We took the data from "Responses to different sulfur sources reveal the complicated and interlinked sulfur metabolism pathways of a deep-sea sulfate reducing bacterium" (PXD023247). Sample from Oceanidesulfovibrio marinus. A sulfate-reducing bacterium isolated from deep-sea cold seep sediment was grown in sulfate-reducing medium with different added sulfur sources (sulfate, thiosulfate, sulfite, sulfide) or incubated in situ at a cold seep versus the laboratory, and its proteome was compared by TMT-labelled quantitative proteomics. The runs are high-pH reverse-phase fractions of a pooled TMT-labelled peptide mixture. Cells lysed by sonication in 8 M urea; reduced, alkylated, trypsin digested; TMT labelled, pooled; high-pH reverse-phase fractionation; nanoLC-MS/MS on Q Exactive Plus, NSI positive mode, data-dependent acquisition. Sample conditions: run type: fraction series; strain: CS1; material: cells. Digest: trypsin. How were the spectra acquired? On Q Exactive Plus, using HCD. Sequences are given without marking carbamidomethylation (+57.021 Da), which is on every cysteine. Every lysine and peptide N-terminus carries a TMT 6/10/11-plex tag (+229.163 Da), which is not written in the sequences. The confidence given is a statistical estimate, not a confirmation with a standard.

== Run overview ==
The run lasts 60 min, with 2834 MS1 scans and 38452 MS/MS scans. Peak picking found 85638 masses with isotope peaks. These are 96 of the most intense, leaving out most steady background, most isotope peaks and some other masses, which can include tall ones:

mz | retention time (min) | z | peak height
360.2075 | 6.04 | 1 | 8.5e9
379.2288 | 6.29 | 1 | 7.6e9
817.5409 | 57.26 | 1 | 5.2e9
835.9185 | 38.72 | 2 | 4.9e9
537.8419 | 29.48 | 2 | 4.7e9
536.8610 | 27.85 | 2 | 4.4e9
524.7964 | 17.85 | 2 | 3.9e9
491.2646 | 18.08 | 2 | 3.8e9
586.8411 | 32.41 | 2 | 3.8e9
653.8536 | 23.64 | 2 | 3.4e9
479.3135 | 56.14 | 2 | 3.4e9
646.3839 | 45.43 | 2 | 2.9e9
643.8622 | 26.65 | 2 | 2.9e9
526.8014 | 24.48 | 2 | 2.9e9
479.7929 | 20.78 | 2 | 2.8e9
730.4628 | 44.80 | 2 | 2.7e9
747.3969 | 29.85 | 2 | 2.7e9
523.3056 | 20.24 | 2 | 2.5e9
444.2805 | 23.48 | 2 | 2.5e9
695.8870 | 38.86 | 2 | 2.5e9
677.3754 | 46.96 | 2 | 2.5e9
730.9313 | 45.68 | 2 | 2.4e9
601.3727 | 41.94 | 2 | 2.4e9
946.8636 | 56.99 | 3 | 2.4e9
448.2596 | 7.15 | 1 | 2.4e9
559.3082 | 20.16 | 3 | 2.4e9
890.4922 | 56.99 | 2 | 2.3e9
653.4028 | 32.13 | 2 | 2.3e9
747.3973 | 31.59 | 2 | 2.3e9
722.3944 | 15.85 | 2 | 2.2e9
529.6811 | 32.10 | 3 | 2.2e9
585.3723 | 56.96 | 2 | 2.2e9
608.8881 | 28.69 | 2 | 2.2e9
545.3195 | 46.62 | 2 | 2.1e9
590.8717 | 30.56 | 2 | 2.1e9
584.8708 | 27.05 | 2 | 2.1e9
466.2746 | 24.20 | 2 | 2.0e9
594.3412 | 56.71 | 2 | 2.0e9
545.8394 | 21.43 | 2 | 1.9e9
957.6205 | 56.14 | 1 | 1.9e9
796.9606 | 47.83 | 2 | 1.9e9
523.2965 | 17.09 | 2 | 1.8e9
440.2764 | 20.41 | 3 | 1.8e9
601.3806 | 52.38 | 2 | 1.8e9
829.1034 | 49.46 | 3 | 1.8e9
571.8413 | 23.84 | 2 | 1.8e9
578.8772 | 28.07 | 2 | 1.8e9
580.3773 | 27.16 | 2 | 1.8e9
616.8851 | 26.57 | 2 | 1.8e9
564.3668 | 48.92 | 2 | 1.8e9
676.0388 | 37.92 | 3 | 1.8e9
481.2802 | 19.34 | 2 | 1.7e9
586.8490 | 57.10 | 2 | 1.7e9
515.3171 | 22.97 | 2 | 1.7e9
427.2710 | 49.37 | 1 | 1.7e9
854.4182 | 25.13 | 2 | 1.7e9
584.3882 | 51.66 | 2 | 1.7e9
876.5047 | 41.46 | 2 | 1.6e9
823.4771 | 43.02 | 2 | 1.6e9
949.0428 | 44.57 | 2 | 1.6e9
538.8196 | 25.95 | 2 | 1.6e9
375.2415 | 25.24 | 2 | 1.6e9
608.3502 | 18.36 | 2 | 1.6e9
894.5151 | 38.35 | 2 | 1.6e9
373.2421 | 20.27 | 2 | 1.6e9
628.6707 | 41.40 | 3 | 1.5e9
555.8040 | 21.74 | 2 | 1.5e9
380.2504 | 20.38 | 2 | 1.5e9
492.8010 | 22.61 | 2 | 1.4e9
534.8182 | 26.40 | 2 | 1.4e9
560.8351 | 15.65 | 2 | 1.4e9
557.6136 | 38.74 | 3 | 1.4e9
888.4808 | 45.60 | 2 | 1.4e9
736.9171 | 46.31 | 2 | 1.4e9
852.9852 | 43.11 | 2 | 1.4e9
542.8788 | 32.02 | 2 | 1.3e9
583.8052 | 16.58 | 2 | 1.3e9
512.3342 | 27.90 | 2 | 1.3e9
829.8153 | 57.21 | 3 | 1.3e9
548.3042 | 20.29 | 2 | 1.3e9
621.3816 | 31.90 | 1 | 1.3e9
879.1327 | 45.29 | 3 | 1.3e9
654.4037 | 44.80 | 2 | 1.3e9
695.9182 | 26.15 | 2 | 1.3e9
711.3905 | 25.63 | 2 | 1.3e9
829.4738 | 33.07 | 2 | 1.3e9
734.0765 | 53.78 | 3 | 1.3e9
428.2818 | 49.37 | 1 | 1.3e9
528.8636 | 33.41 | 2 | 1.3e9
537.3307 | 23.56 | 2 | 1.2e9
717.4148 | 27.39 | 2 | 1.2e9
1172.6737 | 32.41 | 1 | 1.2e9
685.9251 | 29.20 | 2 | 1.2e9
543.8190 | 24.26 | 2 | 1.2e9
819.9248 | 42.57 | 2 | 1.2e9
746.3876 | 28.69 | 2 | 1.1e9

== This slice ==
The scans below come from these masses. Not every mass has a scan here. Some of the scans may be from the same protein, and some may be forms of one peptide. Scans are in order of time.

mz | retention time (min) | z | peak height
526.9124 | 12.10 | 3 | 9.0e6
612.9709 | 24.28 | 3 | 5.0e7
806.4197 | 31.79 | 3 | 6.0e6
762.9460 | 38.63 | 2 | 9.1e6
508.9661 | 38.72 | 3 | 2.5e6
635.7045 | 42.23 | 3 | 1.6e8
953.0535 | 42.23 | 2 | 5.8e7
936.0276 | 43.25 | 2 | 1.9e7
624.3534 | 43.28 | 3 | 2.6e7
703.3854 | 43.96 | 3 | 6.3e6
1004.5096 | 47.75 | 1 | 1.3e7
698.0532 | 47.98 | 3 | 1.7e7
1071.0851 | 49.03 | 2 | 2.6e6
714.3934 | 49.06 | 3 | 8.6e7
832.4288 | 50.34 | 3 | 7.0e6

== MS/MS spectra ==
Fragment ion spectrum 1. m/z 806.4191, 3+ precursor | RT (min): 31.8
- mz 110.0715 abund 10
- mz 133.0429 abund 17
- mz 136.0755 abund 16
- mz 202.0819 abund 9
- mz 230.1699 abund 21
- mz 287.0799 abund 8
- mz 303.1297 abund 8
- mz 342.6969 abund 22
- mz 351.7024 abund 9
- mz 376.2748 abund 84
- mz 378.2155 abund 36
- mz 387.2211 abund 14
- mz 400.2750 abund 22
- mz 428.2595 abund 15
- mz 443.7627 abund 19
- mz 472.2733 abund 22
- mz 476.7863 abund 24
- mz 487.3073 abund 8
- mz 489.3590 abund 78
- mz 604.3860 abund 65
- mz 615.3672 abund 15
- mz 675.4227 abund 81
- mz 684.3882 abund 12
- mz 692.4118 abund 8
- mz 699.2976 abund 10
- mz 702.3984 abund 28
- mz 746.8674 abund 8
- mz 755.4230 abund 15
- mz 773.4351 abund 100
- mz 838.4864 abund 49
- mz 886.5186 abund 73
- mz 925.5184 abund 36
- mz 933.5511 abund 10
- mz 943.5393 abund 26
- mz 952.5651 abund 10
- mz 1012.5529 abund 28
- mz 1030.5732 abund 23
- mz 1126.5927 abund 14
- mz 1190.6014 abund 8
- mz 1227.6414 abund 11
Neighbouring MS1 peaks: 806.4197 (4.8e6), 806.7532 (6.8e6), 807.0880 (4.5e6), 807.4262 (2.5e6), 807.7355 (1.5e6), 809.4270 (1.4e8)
Match: AVSQSAIGSCTNSSYADLK
Confidence: 0.99
Protein: Aconitate hydratase A (E8L03_09675, A0ABX6NHU3)
Peaks accounted for: 133.0429 [Imm-C(cam)], 136.0755 [Imm-Y], 202.0819 [internal NS], 230.1699 [tag ion], 303.1297 [internal SQS], 376.2748 [y1], 400.2750 [b2], 487.3073 [b3], 489.3590 [y2], 604.3860 [y3], 615.3672 [b4], 675.4227 [y4], 684.3882 [b5-H2O], 702.3984 [b5], 755.4230 [b6-H2O], 773.4351 [b6], 838.4864 [y5], 886.5186 [b7], 925.5184 [y6], 943.5393 [b8], 1012.5529 [y7], 1030.5732 [b9], 1126.5927 [y8], 1190.6014 [b10], 1227.6414 [y9]

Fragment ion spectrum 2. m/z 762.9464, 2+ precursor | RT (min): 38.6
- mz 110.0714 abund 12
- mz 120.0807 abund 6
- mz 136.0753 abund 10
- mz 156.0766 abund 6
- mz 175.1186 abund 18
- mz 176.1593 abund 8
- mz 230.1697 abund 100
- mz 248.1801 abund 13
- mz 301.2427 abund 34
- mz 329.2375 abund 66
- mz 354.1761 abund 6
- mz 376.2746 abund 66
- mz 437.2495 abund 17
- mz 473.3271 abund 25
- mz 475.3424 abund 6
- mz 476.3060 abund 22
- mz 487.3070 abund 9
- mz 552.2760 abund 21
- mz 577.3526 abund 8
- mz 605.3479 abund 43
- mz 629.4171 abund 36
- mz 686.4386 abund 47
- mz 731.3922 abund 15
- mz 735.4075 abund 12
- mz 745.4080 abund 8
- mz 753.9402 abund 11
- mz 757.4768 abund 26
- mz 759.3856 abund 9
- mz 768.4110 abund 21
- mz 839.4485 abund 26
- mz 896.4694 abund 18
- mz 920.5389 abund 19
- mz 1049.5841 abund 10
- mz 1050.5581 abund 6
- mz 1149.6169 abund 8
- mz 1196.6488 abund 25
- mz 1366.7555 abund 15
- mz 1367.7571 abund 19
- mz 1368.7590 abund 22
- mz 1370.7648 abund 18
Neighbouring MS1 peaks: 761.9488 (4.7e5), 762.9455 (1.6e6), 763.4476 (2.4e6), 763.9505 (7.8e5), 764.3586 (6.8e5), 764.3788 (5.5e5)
Match: VFEYAGPGVK
Confidence: 0.99
Protein: Aconitate hydratase A (E8L03_09675, A0ABX6NHU3)
Peaks accounted for: 120.0807 [Imm-F], 136.0753 [Imm-Y], 230.1697 [tag ion], 301.2427 [a1], 329.2375 [b1], 376.2746 [y1], 475.3424 [y2], 476.3060 [b2], 577.3526 [a3], 605.3479 [b3], 629.4171 [y4], 686.4386 [y5], 753.9402 [p-H2O++], 757.4768 [y6], 768.4110 [b4], 839.4485 [b5], 896.4694 [b6], 920.5389 [y7], 1049.5841 [y8], 1149.6169 [b9], 1196.6488 [y9]

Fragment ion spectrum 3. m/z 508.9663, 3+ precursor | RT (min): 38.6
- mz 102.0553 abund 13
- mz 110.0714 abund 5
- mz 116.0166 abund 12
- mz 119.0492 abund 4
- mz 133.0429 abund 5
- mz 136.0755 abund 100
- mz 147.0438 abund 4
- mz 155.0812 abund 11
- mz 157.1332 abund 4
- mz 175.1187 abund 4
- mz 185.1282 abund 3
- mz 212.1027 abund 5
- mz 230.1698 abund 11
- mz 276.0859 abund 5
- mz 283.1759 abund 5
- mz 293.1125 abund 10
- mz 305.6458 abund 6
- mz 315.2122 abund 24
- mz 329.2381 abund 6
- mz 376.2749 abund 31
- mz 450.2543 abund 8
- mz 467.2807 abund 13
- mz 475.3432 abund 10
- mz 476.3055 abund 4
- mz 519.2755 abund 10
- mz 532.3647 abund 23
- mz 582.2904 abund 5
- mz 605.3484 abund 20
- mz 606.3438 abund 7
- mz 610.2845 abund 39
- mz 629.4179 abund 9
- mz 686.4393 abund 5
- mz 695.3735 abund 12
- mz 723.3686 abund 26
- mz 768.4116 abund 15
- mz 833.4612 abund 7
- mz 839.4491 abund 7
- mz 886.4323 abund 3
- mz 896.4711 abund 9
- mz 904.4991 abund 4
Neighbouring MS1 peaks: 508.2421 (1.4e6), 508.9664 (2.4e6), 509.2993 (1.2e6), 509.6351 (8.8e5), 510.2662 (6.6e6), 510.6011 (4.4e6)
Same neutral mass as scan 2, at another charge and at about the same time. The peaks in common include scan 2's b3, b4, b5, b6, y1, y2, y4 and y5.
Match: VFEYAGPGVK
Confidence: 0.99
Protein: Aconitate hydratase A (E8L03_09675, A0ABX6NHU3)
Peaks accounted for: 102.0553 [Imm-E], 136.0755 [Imm-Y], 155.0812 [internal GP], 212.1027 [internal GPG], 230.1698 [tag ion], 293.1125 [internal EY], 315.2122 [y4++], 329.2381 [b1], 376.2749 [y1], 475.3432 [y2], 476.3055 [b2], 532.3647 [y3], 605.3484 [b3], 629.4179 [y4], 686.4393 [y5], 768.4116 [b4], 839.4491 [b5], 896.4711 [b6]

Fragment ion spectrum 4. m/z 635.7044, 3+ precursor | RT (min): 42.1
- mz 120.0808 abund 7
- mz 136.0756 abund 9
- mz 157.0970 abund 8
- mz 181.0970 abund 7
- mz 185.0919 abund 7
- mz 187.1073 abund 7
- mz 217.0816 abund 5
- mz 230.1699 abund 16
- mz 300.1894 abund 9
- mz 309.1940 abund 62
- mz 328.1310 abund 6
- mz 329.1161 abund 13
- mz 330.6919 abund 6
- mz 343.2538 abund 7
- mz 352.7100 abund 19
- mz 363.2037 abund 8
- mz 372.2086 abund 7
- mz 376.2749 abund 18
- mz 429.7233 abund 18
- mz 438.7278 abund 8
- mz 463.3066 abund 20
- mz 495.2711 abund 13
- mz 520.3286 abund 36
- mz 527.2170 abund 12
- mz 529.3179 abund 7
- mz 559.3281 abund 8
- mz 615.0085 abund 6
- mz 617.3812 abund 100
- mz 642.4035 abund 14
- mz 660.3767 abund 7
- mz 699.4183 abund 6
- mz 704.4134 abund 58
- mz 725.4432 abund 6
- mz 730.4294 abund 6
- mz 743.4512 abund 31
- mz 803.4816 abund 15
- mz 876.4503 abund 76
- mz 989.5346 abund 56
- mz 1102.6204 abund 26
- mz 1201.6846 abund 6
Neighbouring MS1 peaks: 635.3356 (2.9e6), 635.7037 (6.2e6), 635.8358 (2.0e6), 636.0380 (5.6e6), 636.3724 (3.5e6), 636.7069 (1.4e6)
Match: ISETTDLLVSPGSK
Confidence: 0.99
Protein: Aconitate hydratase A (E8L03_09675, A0ABX6NHU3)
Peaks accounted for: 157.0970 [internal SP-CO], 185.0919 [internal SP], 187.1073 [internal VS], 217.0816 [internal SE], 230.1699 [tag ion], 300.1894 [y4-H2O++], 309.1940 [y4++], 343.2538 [b1], 352.7100 [y5++], 376.2749 [y1], 463.3066 [y2], 520.3286 [y3], 559.3281 [b3], 617.3812 [y4], 660.3767 [b4], 704.4134 [y5], 803.4816 [y6], 876.4503 [b6], 989.5346 [b7], 1102.6204 [b8], 1201.6846 [b9]

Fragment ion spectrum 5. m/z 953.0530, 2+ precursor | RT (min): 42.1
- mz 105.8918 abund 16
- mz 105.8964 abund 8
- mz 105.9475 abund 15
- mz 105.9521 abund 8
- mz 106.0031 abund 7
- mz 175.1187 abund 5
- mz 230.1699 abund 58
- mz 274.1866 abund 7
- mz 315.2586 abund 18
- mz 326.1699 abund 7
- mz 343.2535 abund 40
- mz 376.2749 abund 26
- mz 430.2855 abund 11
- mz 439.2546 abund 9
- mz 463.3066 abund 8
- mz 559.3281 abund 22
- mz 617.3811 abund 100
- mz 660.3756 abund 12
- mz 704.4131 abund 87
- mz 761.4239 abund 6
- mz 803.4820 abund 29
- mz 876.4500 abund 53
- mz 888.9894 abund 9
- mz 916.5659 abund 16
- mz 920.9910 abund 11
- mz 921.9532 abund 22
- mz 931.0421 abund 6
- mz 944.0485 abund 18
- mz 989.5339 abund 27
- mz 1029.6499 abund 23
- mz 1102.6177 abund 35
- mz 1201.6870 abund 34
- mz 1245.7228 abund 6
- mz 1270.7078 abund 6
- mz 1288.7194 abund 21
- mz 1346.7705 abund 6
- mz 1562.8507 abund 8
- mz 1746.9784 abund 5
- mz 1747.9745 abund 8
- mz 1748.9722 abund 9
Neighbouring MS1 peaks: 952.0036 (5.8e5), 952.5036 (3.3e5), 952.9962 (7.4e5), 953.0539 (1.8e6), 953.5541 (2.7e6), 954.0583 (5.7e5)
Same neutral mass as scan 4, at another charge and at about the same time. Recurring here: scan 4's b7, b8, b9, y1, y2, y4, y5 and y6.
Match: ISETTDLLVSPGSK
Confidence: 0.99
Protein: Aconitate hydratase A (E8L03_09675, A0ABX6NHU3)
Peaks accounted for: 230.1699 [tag ion], 315.2586 [a1], 343.2535 [b1], 376.2749 [y1], 430.2855 [b2], 463.3066 [y2], 559.3281 [b3], 617.3811 [y4], 660.3756 [b4], 704.4131 [y5], 761.4239 [b5], 803.4820 [y6], 876.4500 [b6], 916.5659 [y7], 944.0485 [p-H2O++], 989.5339 [b7], 1029.6499 [y8], 1102.6177 [b8], 1201.6870 [b9], 1245.7228 [y10], 1270.7078 [b10-H2O], 1288.7194 [b10], 1346.7705 [y11], 1562.8507 [y13]

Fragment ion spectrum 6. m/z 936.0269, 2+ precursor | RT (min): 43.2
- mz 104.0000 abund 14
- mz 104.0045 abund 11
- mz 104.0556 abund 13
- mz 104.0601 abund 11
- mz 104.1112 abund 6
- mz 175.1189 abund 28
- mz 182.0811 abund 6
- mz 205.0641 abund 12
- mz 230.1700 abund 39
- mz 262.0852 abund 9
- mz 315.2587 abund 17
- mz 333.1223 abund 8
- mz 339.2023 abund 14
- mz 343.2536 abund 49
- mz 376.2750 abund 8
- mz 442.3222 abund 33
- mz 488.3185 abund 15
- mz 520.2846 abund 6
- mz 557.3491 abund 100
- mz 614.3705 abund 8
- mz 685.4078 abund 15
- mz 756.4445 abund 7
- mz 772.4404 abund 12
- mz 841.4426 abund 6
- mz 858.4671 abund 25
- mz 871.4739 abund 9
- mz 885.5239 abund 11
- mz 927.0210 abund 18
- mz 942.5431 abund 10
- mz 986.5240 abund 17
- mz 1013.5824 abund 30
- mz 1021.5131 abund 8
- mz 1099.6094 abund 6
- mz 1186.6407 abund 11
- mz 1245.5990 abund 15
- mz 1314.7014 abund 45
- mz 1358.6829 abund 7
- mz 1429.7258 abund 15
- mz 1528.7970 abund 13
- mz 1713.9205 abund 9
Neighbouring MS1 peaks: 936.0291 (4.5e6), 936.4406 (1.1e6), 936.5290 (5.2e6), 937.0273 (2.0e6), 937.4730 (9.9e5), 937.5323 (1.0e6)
Match: LVDGASLGAPGSEISLR
Confidence: 0.99
Protein: Aconitate hydratase A (E8L03_09675, A0ABX6NHU3)
Peaks accounted for: 175.1189 [y1], 230.1700 [tag ion], 315.2587 [a1], 339.2023 [internal LGAP], 343.2536 [b1], 442.3222 [b2], 488.3185 [y4], 557.3491 [b3], 614.3705 [b4], 685.4078 [b5], 772.4404 [b6], 841.4426 [y8-NH3], 858.4671 [y8], 885.5239 [b7], 927.0210 [p-H2O++], 942.5431 [b8], 986.5240 [y10], 1013.5824 [b9], 1099.6094 [y11], 1186.6407 [y12], 1314.7014 [y14], 1429.7258 [y15], 1528.7970 [y16]

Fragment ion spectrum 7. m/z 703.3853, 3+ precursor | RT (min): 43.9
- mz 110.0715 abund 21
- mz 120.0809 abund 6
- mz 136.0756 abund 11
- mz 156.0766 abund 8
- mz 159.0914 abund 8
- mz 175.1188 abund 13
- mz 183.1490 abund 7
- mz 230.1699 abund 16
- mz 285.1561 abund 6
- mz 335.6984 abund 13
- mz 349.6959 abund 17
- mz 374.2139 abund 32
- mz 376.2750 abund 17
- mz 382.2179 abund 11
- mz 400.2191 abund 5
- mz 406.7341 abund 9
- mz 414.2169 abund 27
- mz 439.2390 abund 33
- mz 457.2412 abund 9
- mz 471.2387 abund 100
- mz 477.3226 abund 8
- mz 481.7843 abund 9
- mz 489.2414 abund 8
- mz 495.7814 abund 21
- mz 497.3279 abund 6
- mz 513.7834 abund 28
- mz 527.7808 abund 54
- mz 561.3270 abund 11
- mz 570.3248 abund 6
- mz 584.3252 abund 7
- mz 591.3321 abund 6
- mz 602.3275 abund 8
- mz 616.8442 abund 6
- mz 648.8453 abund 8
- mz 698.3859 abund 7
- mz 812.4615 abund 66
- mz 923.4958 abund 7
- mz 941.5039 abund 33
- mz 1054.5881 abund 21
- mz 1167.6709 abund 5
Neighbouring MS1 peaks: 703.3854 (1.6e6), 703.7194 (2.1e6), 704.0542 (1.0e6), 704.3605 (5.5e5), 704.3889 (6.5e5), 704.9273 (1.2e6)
Match: M(ox)LAHENLIEPLLDAGAR
Confidence: 0.99
Protein: Aconitate hydratase A (E8L03_09675, A0ABX6NHU3)
Peaks accounted for: 110.0715 [Imm-H], 175.1188 [y1], 230.1699 [tag ion], 349.6959 [b4++], 374.2139 [y4], 406.7341 [y8++], 414.2169 [b5++], 471.2387 [b6++], 489.2414 [y5], 497.3279 [b3-CH4SO], 527.7808 [b7++], 561.3270 [b3], 584.3252 [b8++], 602.3275 [y6], 648.8453 [b9++], 698.3859 [b4], 812.4615 [y8], 923.4958 [y9-H2O], 941.5039 [y9], 1054.5881 [y10], 1167.6709 [y11]

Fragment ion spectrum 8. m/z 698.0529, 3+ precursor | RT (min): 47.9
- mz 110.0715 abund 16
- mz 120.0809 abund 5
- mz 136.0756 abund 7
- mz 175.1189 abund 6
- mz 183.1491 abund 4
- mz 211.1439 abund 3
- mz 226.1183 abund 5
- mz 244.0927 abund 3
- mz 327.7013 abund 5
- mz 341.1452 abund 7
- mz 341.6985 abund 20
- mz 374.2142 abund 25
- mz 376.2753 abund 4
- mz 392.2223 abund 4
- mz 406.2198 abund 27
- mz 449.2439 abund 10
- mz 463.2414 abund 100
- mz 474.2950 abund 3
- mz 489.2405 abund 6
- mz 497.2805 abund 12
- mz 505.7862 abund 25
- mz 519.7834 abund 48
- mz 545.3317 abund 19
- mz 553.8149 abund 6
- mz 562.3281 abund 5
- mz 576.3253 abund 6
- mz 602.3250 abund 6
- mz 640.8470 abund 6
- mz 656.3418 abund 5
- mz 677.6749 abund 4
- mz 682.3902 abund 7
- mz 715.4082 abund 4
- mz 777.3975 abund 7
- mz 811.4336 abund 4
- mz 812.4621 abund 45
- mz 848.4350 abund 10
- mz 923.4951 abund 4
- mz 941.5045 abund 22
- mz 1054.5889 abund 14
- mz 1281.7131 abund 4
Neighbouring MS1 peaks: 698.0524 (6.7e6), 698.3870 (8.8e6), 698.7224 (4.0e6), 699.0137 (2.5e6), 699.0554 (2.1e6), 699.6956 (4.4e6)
Relative to scan 7, the neutral mass is about 16.00 Da lighter. The peaks in common include that scan's y1, y4, y5, y6, y8, y9 and y10. Shifted by that mass, divided by the ion's charge: scan 7's b3 to 545.3317, b4 to 682.3902, b4++ to 341.6985, b5++ to 406.2198, b6++ to 463.2414.
Match: MLAHENLIEPLLDAGAR
Confidence: 0.99
Protein: Aconitate hydratase A (E8L03_09675, A0ABX6NHU3)
Peaks accounted for: 110.0715 [Imm-H], 175.1189 [y1], 183.1491 [internal PL-CO], 211.1439 [internal PL], 244.0927 [internal EN], 341.6985 [b4++], 374.2142 [y4], 406.2198 [b5++], 463.2414 [b6++], 474.2950 [b2], 489.2405 [y5], 519.7834 [b7++], 545.3317 [b3], 576.3253 [b8++], 602.3250 [y6], 640.8470 [b9++], 682.3902 [b4], 715.4082 [y7], 811.4336 [b5], 812.4621 [y8], 923.4951 [y9-H2O], 941.5045 [y9], 1054.5889 [y10], 1281.7131 [y12]

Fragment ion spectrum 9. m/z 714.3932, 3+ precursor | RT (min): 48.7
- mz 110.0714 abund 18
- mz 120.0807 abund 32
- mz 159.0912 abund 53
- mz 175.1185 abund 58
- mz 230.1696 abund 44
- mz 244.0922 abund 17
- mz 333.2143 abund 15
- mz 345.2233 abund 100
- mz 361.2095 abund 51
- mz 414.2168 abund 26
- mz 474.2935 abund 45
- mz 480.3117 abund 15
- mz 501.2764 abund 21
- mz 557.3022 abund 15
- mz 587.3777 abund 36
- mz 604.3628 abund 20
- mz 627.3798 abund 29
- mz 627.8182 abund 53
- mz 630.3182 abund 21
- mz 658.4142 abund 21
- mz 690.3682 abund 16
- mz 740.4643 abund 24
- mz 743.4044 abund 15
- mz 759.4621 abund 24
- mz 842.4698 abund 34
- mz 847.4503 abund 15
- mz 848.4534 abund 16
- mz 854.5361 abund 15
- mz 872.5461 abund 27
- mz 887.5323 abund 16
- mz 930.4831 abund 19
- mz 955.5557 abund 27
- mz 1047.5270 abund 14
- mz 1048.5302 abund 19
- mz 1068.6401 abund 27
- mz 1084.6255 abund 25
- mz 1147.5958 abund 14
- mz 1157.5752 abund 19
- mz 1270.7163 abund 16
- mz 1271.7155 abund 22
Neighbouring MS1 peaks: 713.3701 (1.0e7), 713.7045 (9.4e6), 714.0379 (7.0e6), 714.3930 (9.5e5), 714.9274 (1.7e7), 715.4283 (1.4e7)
Match: HLFIFPPEDGSGVEVLR
Confidence: 0.90
Protein: Aconitate hydratase A (E8L03_09675, A0ABX6NHU3)
Peaks accounted for: 110.0714 [Imm-H], 120.0807 [Imm-F], 175.1185 [y1], 230.1696 [tag ion], 480.3117 [b2], 627.3798 [b3], 627.8182 [y12++], 740.4643 [b4], 887.5323 [b5], 1157.5752 [y11]

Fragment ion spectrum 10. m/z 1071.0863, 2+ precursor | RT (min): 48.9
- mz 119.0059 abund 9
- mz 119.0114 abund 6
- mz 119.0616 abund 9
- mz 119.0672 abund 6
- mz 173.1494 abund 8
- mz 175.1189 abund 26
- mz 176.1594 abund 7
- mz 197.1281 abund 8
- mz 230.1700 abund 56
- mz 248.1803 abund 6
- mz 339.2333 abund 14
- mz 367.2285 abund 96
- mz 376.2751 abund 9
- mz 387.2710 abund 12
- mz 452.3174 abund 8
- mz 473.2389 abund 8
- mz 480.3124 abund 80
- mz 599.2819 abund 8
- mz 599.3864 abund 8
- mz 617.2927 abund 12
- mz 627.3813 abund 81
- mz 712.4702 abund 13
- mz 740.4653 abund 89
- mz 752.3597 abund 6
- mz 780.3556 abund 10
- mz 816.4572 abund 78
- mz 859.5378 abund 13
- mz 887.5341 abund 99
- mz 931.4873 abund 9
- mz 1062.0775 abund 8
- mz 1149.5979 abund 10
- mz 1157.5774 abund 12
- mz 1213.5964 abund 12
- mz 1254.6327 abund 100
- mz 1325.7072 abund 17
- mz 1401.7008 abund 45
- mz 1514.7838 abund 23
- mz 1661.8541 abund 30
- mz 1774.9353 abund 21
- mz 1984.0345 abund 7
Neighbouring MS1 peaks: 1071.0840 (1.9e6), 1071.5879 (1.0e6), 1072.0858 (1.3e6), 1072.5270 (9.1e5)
Same neutral mass as scan 9, at another charge and at about the same time. Recurring here: that scan's b2, b3, b4, b5, y1 and y11.
Match: HLFIFPPEDGSGVEVLR
Confidence: 0.99
Protein: Aconitate hydratase A (E8L03_09675, A0ABX6NHU3)
Peaks accounted for: 175.1189 [y1], 230.1700 [tag ion], 339.2333 [a1], 367.2285 [b1], 387.2710 [y3], 452.3174 [a2], 480.3124 [b2], 599.3864 [a3], 627.3813 [b3], 712.4702 [a4], 740.4653 [b4], 816.4572 [y8], 859.5378 [a5], 887.5341 [b5], 931.4873 [y9], 1062.0775 [p-H2O++], 1157.5774 [y11], 1254.6327 [y12], 1325.7072 [b9], 1401.7008 [y13], 1514.7838 [y14], 1661.8541 [y15], 1774.9353 [y16]

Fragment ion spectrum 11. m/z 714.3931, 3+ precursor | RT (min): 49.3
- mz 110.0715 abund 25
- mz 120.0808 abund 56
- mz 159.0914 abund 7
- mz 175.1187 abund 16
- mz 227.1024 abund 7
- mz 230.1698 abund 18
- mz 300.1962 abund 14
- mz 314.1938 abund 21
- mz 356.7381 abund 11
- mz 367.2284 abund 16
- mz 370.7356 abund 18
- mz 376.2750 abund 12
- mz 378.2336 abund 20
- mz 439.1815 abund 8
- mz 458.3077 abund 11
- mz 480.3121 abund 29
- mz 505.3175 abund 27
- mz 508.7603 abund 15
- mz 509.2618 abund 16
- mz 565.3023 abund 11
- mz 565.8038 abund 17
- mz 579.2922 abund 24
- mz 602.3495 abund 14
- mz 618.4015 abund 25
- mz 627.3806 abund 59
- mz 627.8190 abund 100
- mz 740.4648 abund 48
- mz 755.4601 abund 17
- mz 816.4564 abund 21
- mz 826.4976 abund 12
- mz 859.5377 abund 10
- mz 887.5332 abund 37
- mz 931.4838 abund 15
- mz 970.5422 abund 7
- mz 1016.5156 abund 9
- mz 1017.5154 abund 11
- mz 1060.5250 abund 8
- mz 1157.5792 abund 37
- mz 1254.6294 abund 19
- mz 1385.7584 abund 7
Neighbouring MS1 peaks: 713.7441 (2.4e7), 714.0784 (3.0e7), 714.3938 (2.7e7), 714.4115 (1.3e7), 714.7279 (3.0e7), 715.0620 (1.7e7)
Same precursor as scan 9. Shared peaks include that scan's b2, b3, b4, b5, y1, y11 and y12++.
Match: HLFIFPPEDGSGVEVLR
Confidence: 0.99
Protein: Aconitate hydratase A (E8L03_09675, A0ABX6NHU3)
Peaks accounted for: 110.0715 [Imm-H], 120.0808 [Imm-F], 175.1187 [y1], 227.1024 [internal PE], 230.1698 [tag ion], 314.1938 [b3++], 367.2284 [b1], 370.7356 [b4++], 439.1815 [internal PPED], 480.3121 [b2], 579.2922 [y11++], 627.3806 [b3], 627.8190 [y12++], 740.4648 [b4], 816.4564 [y8], 859.5377 [a5], 887.5332 [b5], 931.4838 [y9], 1060.5250 [y10], 1157.5792 [y11], 1254.6294 [y12]

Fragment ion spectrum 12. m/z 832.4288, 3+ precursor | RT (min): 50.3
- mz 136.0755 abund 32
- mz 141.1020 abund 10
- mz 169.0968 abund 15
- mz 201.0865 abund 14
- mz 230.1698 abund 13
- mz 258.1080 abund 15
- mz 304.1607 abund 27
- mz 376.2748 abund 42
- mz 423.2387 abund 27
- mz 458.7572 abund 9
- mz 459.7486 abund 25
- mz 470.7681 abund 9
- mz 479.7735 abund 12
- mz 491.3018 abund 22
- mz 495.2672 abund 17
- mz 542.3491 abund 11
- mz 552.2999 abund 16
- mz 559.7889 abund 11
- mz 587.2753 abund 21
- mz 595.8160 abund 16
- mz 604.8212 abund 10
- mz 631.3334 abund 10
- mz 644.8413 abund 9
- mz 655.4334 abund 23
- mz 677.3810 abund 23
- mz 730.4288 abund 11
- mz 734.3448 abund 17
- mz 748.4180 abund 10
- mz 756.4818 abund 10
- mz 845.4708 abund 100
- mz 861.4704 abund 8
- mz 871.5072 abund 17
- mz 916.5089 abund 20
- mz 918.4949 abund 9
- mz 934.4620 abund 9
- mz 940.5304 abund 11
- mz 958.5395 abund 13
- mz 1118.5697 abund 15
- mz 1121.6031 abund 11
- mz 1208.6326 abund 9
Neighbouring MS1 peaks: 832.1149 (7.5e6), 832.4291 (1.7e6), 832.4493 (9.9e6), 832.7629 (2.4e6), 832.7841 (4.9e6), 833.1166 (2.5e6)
Match: ATITNMGAELGATTSLFPADER
Confidence: 0.90
Protein: Aconitate hydratase A (E8L03_09675, A0ABX6NHU3)
Peaks accounted for: 230.1698 [tag ion], 304.1607 [y2], 587.2753 [y5], 730.4288 [b5], 734.3448 [y6], 861.4704 [b6], 918.4949 [b7], 934.4620 [y8], 1118.5697 [b9]
Another precursor seems to contribute: VNVLTDSYSAEGLAPAWDK, charge 3, m/z 832.12; its peaks: 376.2748 [y1], 491.3018 [y2], 542.3491 [b3], 655.4334 [b4], 677.3810 [y3], 748.4180 [y4], 756.4818 [b5], 845.4708 [y5], 871.5072 [b6], 916.5089 [y6], 958.5395 [b7], 1121.6031 [b8], 1208.6326 [b9]

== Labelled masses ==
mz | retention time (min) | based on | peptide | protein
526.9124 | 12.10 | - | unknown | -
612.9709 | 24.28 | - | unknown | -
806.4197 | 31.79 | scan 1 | AVSQSAIGSCTNSSYADLK | Aconitate hydratase A (A0ABX6NHU3)
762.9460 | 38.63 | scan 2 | VFEYAGPGVK | Aconitate hydratase A (A0ABX6NHU3)
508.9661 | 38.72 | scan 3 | VFEYAGPGVK | Aconitate hydratase A (A0ABX6NHU3)
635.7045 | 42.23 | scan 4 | ISETTDLLVSPGSK | Aconitate hydratase A (A0ABX6NHU3)
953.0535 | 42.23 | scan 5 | ISETTDLLVSPGSK | Aconitate hydratase A (A0ABX6NHU3)
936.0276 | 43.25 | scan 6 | LVDGASLGAPGSEISLR | Aconitate hydratase A (A0ABX6NHU3)
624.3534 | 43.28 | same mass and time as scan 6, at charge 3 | LVDGASLGAPGSEISLR | Aconitate hydratase A (A0ABX6NHU3)
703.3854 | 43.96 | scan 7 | M(ox)LAHENLIEPLLDAGAR | Aconitate hydratase A (A0ABX6NHU3)
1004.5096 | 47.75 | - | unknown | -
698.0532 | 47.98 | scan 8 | MLAHENLIEPLLDAGAR | Aconitate hydratase A (A0ABX6NHU3)
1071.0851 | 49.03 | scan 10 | HLFIFPPEDGSGVEVLR | Aconitate hydratase A (A0ABX6NHU3)
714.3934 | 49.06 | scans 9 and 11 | HLFIFPPEDGSGVEVLR | Aconitate hydratase A (A0ABX6NHU3)
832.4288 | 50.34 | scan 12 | ATITNMGAELGATTSLFPADER | Aconitate hydratase A (A0ABX6NHU3)

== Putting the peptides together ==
- Scans 1, 2, 3, 4, 5, 6, 7, 8, 9, 10, 11 and 12: 7 peptides of Aconitate hydratase A (E8L03_09675, A0ABX6NHU3). These scans cover residues 14-30, 193-202, 210-231, 290-308, 319-332, 337-353 and 435-451 of its 649 residues.